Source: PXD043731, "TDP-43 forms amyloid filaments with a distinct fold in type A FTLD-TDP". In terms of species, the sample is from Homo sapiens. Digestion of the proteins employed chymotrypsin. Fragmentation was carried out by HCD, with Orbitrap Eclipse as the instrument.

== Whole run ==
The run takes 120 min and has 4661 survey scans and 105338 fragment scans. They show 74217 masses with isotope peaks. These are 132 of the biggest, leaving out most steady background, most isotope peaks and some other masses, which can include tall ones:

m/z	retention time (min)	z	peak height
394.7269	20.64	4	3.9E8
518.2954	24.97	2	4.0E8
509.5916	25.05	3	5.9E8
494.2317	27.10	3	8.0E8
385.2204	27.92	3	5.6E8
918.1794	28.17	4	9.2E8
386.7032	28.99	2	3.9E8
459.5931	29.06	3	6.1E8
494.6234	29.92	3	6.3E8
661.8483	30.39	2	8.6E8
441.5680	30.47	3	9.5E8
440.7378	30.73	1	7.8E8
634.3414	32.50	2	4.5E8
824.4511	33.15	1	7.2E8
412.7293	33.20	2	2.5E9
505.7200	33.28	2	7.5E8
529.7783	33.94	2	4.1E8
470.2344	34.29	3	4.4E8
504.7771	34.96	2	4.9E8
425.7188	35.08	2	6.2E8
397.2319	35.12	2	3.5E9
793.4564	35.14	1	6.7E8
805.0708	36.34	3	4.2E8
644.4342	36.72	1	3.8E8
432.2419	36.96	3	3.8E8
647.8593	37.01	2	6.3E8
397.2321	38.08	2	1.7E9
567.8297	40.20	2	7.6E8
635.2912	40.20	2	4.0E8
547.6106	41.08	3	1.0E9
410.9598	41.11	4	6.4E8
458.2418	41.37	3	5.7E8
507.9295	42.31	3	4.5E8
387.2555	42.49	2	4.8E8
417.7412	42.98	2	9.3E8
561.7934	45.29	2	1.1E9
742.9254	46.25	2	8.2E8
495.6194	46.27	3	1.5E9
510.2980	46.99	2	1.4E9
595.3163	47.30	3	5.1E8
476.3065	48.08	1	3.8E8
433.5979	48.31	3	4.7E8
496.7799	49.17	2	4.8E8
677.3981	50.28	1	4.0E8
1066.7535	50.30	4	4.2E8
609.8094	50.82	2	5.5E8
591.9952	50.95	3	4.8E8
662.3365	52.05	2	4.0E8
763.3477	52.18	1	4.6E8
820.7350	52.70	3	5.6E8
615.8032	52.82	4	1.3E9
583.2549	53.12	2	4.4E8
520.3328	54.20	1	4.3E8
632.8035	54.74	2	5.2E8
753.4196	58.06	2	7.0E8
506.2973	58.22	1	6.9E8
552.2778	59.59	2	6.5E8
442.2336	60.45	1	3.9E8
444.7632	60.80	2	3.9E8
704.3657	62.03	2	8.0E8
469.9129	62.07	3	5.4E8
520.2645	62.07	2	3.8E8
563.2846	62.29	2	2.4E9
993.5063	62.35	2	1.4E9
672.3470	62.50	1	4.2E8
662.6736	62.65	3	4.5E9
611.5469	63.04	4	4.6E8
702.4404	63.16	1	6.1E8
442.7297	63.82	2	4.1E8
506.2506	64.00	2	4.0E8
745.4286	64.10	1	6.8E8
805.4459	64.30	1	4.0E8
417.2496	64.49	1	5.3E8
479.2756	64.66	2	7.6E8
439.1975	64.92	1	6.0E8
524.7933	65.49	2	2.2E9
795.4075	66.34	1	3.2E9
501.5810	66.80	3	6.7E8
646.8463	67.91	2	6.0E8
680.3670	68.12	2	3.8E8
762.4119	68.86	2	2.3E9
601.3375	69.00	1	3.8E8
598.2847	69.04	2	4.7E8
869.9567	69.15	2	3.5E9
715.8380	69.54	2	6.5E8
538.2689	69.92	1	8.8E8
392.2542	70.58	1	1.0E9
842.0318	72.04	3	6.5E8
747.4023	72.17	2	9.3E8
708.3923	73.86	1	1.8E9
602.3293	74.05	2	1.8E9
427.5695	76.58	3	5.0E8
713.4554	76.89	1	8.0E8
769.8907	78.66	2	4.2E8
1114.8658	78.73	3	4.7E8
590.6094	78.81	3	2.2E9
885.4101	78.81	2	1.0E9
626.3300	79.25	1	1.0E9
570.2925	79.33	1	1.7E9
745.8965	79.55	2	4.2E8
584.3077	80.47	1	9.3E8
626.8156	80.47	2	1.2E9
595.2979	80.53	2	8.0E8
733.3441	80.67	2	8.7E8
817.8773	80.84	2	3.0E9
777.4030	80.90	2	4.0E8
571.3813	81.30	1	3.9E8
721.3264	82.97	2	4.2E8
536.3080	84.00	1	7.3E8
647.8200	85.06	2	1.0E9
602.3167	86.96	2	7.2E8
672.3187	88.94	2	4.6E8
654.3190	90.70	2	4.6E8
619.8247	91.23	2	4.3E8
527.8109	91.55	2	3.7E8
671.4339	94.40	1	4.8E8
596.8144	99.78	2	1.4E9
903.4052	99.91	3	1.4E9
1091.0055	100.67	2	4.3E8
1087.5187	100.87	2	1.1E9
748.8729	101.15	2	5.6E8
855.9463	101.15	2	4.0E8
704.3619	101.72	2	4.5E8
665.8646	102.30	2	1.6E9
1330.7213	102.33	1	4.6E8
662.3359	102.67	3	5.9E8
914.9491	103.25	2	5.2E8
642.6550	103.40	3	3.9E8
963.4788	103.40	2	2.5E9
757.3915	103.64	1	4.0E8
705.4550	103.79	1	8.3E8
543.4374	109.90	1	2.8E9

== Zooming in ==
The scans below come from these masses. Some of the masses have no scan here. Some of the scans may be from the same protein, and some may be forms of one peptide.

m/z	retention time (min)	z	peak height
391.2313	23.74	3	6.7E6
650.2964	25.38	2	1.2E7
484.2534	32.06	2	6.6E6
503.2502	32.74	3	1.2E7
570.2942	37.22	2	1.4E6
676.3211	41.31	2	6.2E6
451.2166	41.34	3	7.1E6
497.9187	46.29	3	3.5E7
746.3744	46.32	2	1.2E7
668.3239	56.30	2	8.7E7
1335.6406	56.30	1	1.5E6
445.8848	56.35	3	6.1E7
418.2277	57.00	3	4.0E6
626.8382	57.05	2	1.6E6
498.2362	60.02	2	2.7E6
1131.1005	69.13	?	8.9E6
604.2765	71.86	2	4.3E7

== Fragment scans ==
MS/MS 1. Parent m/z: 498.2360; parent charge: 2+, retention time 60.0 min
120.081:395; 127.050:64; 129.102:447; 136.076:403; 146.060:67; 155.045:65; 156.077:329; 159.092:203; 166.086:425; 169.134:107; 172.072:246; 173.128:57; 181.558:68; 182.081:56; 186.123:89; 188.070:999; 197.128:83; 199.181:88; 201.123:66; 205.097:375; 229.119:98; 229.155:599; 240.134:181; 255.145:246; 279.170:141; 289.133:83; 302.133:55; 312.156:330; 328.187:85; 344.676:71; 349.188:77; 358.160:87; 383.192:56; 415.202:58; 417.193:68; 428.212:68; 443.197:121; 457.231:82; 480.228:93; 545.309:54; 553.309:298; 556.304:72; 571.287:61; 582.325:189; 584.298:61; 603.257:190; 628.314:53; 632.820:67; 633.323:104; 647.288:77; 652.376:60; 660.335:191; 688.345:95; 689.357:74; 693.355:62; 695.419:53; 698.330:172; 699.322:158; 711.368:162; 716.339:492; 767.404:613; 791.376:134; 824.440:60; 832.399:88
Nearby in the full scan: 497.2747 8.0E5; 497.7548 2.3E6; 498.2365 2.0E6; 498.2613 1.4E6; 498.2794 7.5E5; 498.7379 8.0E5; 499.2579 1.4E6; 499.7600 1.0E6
Putative IDs:
- YGKPVDMW: 0.85
Protein: Calcium/calmodulin-dependent protein kinase type II subunit delta (CAMK2D, Q13557)
Annotation: 136.076 -> Y immonium; 205.097 -> y1; 159.092 -> W immonium; 660.335 -> b6; 791.376 -> b7; 832.399 -> y7; 349.188 -> b3; 647.288 -> y5; 545.309 -> b5

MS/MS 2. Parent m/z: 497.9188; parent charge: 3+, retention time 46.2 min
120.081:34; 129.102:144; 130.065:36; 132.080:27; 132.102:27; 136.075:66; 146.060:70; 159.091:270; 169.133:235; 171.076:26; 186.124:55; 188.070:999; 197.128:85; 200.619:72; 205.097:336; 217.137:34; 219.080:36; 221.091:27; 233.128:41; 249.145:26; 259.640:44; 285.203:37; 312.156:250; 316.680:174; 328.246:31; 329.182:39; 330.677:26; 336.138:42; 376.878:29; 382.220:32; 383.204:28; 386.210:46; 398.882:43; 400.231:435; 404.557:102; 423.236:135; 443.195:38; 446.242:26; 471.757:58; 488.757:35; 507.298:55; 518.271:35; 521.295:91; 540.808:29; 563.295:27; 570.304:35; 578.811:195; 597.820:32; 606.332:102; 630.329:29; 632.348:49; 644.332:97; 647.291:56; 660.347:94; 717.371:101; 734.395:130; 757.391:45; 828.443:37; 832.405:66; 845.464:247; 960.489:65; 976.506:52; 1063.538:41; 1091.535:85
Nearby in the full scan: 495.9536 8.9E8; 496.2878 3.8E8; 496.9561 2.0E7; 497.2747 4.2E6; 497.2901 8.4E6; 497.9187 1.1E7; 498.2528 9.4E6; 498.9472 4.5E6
Compared with scan 1, the neutral mass is about 496.28 Da heavier. Shared peaks include scan 1's y1, y5 and y7. Moved by the same mass: that scan's b3 to 845.464 (b7 here).
Putative IDs:
- RKDPYGKPVDMW: 0.99
Protein: Calcium/calmodulin-dependent protein kinase type II subunit delta (CAMK2D, Q13557)
Annotation: 400.231 -> b3; 205.097 -> y1; 159.091 -> W immonium; 312.156 -> internal PVD; 845.464 -> b7; 169.133 -> internal PV-28; 578.811 -> b10^2; 423.236 -> b7^2; 717.371 -> b6; 644.332 -> b11^2; 660.347 -> b5; 521.295 -> b9^2; 197.128 -> internal PV; 200.619 -> b3^2; 136.075 -> Y immonium; 832.405 -> y7; 471.757 -> b8^2; 647.291 -> y5; 186.124 -> internal GK; 632.348 -> a5; 336.138 -> y2; 443.195 -> internal PVDM; 285.203 -> b2; 828.443 -> b7-17; 382.220 -> b3-18; 383.204 -> b3-17; 221.091 -> internal YG; 330.677 -> b5^2; 249.145 -> b4^2; 446.242 -> internal PYGK

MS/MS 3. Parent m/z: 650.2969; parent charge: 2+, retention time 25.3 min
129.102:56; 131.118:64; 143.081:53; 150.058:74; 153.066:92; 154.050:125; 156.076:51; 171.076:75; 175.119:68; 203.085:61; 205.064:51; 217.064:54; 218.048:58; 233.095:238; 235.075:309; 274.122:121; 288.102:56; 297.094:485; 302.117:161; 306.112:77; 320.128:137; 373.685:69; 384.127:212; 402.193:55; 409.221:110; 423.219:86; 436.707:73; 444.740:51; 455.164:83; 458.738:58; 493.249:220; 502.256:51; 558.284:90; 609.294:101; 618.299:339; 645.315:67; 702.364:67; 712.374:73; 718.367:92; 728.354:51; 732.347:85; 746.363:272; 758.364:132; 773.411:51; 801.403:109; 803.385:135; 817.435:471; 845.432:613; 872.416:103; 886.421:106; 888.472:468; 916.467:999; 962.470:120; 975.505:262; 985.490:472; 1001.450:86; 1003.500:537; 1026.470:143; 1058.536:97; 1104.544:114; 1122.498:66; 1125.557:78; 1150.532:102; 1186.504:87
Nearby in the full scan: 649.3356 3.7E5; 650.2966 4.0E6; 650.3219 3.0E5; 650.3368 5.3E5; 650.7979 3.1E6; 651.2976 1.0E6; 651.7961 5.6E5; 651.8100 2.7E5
Putative IDs:
- IC[Carbamidomethyl]QRSTVASM[Oxidation]M: 0.98
Protein: Calcium/calmodulin-dependent protein kinase type II subunit delta (CAMK2D, Q13557)
Annotation: 916.467 -> b8; 845.432 -> b7; 1003.500 -> b9; 297.094 -> y2; 985.490 -> b9-18; 817.435 -> a7; 888.472 -> a8; 618.299 -> prec-64^2; 235.075 -> internal SM[Oxidation]; 746.363 -> b6; 975.505 -> a9; 233.095 -> y2-64; 493.249 -> b9-18^2; 384.127 -> y3; 1026.470 -> y9; 320.128 -> y3-64; 274.122 -> b2; 962.470 -> y9-64; 1150.532 -> b10; 718.367 -> a6; 558.284 -> b4; 1186.504 -> y10; 423.219 -> b7^2; 455.164 -> y4; 306.112 -> internal ASM[Oxidation]; 150.058 -> y1; 373.685 -> b6^2; 645.315 -> b5; 1122.498 -> y10-64; 458.738 -> b8^2; 288.102 -> internal ASM[Oxidation]-18; 217.064 -> internal SM[Oxidation]-18; 728.354 -> b6-18; 502.256 -> b9^2

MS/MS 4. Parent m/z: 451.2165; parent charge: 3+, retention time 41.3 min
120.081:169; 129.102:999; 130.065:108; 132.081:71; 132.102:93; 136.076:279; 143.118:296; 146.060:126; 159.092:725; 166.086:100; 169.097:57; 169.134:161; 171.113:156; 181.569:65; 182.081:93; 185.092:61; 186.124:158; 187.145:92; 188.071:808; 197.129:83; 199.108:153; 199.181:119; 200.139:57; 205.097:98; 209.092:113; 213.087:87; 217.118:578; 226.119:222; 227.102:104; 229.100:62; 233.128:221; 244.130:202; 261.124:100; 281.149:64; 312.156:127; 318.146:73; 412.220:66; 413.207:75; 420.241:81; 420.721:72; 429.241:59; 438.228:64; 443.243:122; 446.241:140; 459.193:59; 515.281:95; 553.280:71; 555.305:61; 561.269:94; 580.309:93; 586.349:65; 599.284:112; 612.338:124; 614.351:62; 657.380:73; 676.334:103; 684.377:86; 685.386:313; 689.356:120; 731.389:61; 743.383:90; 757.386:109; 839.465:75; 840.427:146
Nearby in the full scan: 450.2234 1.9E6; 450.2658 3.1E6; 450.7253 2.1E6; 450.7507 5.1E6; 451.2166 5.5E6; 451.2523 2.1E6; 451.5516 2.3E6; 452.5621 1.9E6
Putative IDs:
- KDPYGKPVDM[Oxidation]W: 0.90
Protein: Calcium/calmodulin-dependent protein kinase type II subunit delta (CAMK2D, Q13557)
Annotation: 159.092 -> W immonium; 136.076 -> Y immonium; 226.119 -> b2-18; 244.130 -> b2; 446.241 -> internal PYGK; 312.156 -> internal PVD; 443.243 -> b8^2; 689.356 -> b6; 599.284 -> y5-64; 227.102 -> b2-17; 205.097 -> y1; 561.269 -> b5; 318.146 -> internal PYG; 459.193 -> internal PVDM[Oxidation]

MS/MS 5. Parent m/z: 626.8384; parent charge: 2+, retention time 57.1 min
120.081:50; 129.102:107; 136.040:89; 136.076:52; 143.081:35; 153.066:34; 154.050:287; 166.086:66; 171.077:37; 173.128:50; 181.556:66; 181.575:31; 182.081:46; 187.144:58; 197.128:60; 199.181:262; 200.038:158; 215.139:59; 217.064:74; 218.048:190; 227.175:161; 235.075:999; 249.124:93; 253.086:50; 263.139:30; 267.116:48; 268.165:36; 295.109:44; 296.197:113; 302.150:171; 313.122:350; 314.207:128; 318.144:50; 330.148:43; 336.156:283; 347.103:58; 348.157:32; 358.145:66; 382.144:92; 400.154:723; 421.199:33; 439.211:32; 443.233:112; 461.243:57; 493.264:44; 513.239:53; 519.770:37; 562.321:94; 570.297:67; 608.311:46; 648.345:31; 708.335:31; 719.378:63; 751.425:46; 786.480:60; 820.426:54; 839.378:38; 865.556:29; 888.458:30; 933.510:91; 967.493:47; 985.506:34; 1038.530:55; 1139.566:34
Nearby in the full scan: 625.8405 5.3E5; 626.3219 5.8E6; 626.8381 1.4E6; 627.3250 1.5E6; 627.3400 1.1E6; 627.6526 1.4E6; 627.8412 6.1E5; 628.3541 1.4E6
Putative IDs:
- ITASEALKHPW: 0.90
Protein: Calcium/calmodulin-dependent protein kinase type II subunit delta (CAMK2D, Q13557)
Annotation: 302.150 -> y2; 933.510 -> b9-18; 570.297 -> y10^2; 197.128 -> b2-18; 215.139 -> b2; 187.144 -> a2; 1038.530 -> y9; 967.493 -> y8; 751.425 -> y6; 519.770 -> y9^2; 268.165 -> b3-18; 1139.566 -> y10; 421.199 -> y3-18; 439.211 -> y3

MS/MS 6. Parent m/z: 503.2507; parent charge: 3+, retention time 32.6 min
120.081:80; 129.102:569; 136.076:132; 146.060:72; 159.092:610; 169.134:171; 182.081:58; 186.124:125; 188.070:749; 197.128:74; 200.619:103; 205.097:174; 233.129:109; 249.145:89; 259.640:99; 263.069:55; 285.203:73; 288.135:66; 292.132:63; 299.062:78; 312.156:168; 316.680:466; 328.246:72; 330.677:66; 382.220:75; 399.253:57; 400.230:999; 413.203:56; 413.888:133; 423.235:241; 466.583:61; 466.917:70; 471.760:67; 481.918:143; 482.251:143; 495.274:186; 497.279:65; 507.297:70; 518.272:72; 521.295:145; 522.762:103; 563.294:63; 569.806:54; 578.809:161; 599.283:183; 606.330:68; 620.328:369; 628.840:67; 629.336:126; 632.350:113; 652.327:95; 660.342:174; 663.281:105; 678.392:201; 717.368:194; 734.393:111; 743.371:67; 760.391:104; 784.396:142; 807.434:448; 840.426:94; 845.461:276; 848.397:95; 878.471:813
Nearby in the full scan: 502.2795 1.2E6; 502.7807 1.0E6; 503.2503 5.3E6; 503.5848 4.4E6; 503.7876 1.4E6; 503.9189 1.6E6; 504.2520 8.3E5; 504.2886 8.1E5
Relative to scan 2, this peptide measures about 16.00 Da heavier. Recurring here: scan 2's b5^2, b6, b7, b7^2, b8^2, b9^2, b10^2 and y1. Moved by the same mass, divided by the ion's charge: scan 2's b11^2 to 652.327, y5 to 663.281, y7 to 848.397.
Putative IDs:
- RKDPYGKPVDM[Oxidation]W: 0.99
Protein: Calcium/calmodulin-dependent protein kinase type II subunit delta (CAMK2D, Q13557)
Annotation: 400.230 -> b3; 159.092 -> W immonium; 845.461 -> b7; 423.235 -> b7^2; 717.368 -> b6; 599.283 -> y5-64; 660.342 -> b5; 205.097 -> y1; 312.156 -> internal PVD; 578.809 -> b10^2; 521.295 -> b9^2; 482.251 -> prec-64^3 M+1; 481.918 -> prec-64^3; 784.396 -> y7-64; 136.076 -> Y immonium; 632.350 -> a5; 663.281 -> y5; 200.619 -> b3^2; 652.327 -> b11^2; 848.397 -> y7; 249.145 -> b4^2; 382.220 -> b3-18; 285.203 -> b2; 471.760 -> b8^2; 330.677 -> b5^2; 288.135 -> y2-64; 497.279 -> b4; 569.806 -> b10-18^2

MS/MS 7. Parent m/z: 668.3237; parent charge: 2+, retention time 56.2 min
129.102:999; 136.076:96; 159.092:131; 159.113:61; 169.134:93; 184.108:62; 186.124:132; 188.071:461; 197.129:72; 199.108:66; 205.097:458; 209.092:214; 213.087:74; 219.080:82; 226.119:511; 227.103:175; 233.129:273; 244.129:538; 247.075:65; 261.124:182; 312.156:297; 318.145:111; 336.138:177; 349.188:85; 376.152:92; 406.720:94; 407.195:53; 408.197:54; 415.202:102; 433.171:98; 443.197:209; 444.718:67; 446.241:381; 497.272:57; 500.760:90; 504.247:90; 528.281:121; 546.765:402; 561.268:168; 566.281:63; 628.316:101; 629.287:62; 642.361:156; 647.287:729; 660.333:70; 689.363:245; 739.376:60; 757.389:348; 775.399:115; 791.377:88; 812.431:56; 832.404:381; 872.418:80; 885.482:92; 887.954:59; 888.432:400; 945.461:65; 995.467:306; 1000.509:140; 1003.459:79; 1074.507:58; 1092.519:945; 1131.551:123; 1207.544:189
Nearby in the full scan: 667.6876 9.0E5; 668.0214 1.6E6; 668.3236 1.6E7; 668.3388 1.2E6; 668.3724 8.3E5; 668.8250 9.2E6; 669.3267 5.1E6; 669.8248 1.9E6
Against scan 4, this peptide measures about 15.99 Da lighter. Recurring here: that scan's b2, b5, b6 and y1.
Putative IDs:
- KDPYGKPVDMW: 0.99
Protein: Calcium/calmodulin-dependent protein kinase type II subunit delta (CAMK2D, Q13557)
Annotation: 1092.519 -> y9; 647.287 -> y5; 244.129 -> b2; 226.119 -> b2-18; 205.097 -> y1; 546.765 -> y9^2; 832.404 -> y7; 446.241 -> internal PYGK; 995.467 -> y8; 312.156 -> internal PVD; 233.129 -> internal PY-28; 689.363 -> b6; 443.197 -> internal PVDM; 1207.544 -> y10; 261.124 -> internal PY; 336.138 -> y2; 227.103 -> b2-17; 561.268 -> b5; 642.361 -> internal PYGKPV; 1000.509 -> b9; 186.124 -> internal GK; 159.092 -> W immonium; 1131.551 -> b10; 318.145 -> internal PYG; 433.171 -> internal DPYG; 136.076 -> Y immonium; 169.134 -> internal PV-28; 376.152 -> internal DPY; 885.482 -> b8; 504.247 -> b4; 500.760 -> b9^2; 349.188 -> internal YGK; 219.080 -> internal DM-28; 213.087 -> internal DP; 197.129 -> internal PV; 247.075 -> internal DM; 566.281 -> b10^2; 1074.507 -> y9-18

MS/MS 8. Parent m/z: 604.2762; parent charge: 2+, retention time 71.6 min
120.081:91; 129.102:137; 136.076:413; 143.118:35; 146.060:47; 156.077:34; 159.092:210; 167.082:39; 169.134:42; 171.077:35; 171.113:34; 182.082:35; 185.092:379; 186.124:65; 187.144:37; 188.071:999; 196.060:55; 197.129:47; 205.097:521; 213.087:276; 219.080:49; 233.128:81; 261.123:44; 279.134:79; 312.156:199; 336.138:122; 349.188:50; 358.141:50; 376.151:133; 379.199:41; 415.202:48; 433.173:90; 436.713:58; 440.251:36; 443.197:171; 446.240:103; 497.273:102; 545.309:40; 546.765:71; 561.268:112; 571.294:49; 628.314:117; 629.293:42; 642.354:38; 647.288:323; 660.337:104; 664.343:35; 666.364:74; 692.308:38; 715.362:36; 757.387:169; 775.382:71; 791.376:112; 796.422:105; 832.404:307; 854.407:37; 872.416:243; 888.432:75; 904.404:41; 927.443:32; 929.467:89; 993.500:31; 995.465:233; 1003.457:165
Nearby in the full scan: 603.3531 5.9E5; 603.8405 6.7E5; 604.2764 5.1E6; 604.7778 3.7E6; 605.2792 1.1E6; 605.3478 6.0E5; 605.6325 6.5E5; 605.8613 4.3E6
Against scan 7, this peptide measures about 128.10 Da lighter. Recurring here: that scan's y1, y2, y5, y7, y8 and y9^2. Shifted by that mass: that scan's b4 to 376.151 (b3 here), b5 to 433.173 (b4 here), b6 to 561.268 (b5 here), b8 to 757.387 (b7 here), b9 to 872.416 (b8 here).
Putative IDs:
- DPYGKPVDMW: 0.99
Protein: Calcium/calmodulin-dependent protein kinase type II subunit delta (CAMK2D, Q13557)
Annotation: 205.097 -> y1; 136.076 -> Y immonium; 185.092 -> a2; 647.288 -> y5; 832.404 -> y7; 213.087 -> b2; 872.416 -> b8; 995.465 -> y8; 159.092 -> W immonium; 312.156 -> internal PVD; 443.197 -> internal PVDM; 757.387 -> b7; 1003.457 -> b9; 376.151 -> b3; 336.138 -> y2; 561.268 -> b5; 446.240 -> internal PYGK; 433.173 -> b4; 233.128 -> internal PY-28; 546.765 -> y9^2; 775.382 -> y6; 186.124 -> internal GK; 436.713 -> b8^2; 349.188 -> internal YGK; 358.141 -> b3-18; 197.129 -> internal PV; 261.123 -> internal PY; 169.134 -> internal PV-28; 379.199 -> b7^2; 854.407 -> b8-18; 440.251 -> internal KPVD

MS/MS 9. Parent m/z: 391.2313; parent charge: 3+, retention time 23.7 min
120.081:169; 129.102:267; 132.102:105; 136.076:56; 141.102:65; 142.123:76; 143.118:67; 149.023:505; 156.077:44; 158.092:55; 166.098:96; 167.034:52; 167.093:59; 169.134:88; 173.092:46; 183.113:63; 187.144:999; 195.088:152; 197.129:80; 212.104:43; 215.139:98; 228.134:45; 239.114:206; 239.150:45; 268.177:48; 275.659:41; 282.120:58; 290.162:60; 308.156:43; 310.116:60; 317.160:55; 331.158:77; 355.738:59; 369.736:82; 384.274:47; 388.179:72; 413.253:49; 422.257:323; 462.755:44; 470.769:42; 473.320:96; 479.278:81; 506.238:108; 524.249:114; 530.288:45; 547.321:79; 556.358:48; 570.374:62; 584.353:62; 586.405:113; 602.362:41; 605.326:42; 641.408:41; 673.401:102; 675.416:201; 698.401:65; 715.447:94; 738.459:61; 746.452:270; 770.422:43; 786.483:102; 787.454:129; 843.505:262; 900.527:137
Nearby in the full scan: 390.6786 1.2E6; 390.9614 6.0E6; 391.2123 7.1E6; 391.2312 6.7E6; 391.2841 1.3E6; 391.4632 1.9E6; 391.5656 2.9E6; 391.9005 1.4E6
Putative IDs:
- TINPAKRITAS: 0.99
Protein: Calcium/calmodulin-dependent protein kinase type II subunit delta (CAMK2D, Q13557)
Annotation: 187.144 -> a2; 422.257 -> y8^2; 746.452 -> y7; 843.505 -> y8; 675.416 -> y6; 215.139 -> b2; 479.278 -> y9^2; 197.129 -> b2-18; 547.321 -> y5; 413.253 -> y8-18^2; 470.769 -> y9-17^2

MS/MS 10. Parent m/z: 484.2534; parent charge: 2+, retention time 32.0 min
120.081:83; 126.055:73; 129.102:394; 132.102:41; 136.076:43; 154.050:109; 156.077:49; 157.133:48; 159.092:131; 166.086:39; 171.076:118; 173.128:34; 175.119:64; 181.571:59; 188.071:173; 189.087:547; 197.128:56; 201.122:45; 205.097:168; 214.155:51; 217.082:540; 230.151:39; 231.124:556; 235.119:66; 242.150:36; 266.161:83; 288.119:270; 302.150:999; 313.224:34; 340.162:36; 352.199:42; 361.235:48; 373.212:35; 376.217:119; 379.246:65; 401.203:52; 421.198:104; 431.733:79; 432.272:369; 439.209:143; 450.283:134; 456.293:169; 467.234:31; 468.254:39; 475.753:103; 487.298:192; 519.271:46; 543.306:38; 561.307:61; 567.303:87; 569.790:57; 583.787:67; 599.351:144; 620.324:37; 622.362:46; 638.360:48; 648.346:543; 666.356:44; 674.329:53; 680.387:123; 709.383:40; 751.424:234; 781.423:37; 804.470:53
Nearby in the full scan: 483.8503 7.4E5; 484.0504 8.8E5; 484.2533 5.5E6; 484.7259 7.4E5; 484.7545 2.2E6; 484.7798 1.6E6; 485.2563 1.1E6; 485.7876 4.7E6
Against scan 5, this peptide measures about 285.17 Da lighter. The peaks in common include scan 5's y2, y3 and y6.
Putative IDs:
- SEALKHPW: 0.99
Protein: Calcium/calmodulin-dependent protein kinase type II subunit delta (CAMK2D, Q13557) (or a close relative)
Annotation: 302.150 -> y2; 189.087 -> a2; 648.346 -> b6-18; 217.082 -> b2; 288.119 -> b3; 751.424 -> y6; 205.097 -> y1; 439.209 -> y3; 450.283 -> internal ALKH; 159.092 -> W immonium; 680.387 -> y5; 376.217 -> y6^2; 421.198 -> y3-18; 567.303 -> y4; 266.161 -> internal KH; 431.733 -> y7-18^2; 235.119 -> internal HP; 379.246 -> internal LKH; 401.203 -> b4; 638.360 -> a6; 666.356 -> b6; 313.224 -> internal ALK

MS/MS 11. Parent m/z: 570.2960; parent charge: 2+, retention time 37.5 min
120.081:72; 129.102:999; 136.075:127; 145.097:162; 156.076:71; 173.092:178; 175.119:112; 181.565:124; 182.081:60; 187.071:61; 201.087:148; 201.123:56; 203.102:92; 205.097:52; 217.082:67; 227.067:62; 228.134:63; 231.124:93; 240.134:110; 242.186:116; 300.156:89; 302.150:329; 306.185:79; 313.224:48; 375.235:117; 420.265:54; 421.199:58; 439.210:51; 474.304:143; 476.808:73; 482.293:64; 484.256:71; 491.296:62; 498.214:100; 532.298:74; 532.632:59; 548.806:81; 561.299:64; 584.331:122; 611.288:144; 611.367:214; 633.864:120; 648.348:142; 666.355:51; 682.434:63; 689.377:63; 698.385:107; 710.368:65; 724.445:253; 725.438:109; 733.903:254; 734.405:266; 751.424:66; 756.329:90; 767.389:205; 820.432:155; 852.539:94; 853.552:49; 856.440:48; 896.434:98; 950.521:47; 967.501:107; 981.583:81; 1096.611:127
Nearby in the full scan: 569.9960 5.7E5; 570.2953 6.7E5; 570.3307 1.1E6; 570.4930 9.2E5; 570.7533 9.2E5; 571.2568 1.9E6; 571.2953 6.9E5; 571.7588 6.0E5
Compared with scan 5, this peptide measures about 113.08 Da lighter. Shared peaks include that scan's y2, y3, y6 and y8.
Putative IDs:
- TASEALKHPW: 0.99
Protein: Calcium/calmodulin-dependent protein kinase type II subunit delta (CAMK2D, Q13557)
Annotation: 302.150 -> y2; 734.405 -> y6-17; 173.092 -> b2; 145.097 -> a2; 820.432 -> b8-18; 967.501 -> y8; 484.256 -> y8^2; 751.424 -> y6; 421.199 -> y3-18; 205.097 -> y1; 439.210 -> y3

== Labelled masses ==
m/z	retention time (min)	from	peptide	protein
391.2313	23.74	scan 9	TINPAKRITAS	CAMK2D
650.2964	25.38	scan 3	IC[Carbamidomethyl]QRSTVASM[Oxidation]M	CAMK2D
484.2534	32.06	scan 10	SEALKHPW	CAMK2D (or a close relative)
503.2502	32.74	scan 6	RKDPYGKPVDM[Oxidation]W	CAMK2D
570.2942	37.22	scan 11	TASEALKHPW	CAMK2D
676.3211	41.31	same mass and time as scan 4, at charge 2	KDPYGKPVDM[Oxidation]W	CAMK2D
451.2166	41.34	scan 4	KDPYGKPVDM[Oxidation]W	CAMK2D
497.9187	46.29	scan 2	RKDPYGKPVDMW	CAMK2D
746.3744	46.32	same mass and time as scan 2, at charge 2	RKDPYGKPVDMW	CAMK2D
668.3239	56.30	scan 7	KDPYGKPVDMW	CAMK2D
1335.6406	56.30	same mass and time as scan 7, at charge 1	KDPYGKPVDMW	CAMK2D
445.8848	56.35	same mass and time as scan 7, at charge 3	KDPYGKPVDMW	CAMK2D
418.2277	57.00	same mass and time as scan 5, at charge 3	ITASEALKHPW	CAMK2D
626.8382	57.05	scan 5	ITASEALKHPW	CAMK2D
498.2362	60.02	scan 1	YGKPVDMW	CAMK2D
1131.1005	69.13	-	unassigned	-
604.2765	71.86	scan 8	DPYGKPVDMW	CAMK2D

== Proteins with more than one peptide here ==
- Scans 1, 2, 3, 4, 5, 6, 7, 8, 9, 10 and 11: 9 peptides of Calcium/calmodulin-dependent protein kinase type II subunit delta (CAMK2D, Q13557). These scans cover residues 187-198 and 254-282 of its 499 residues. 1 of the peptides could also come from a close relative.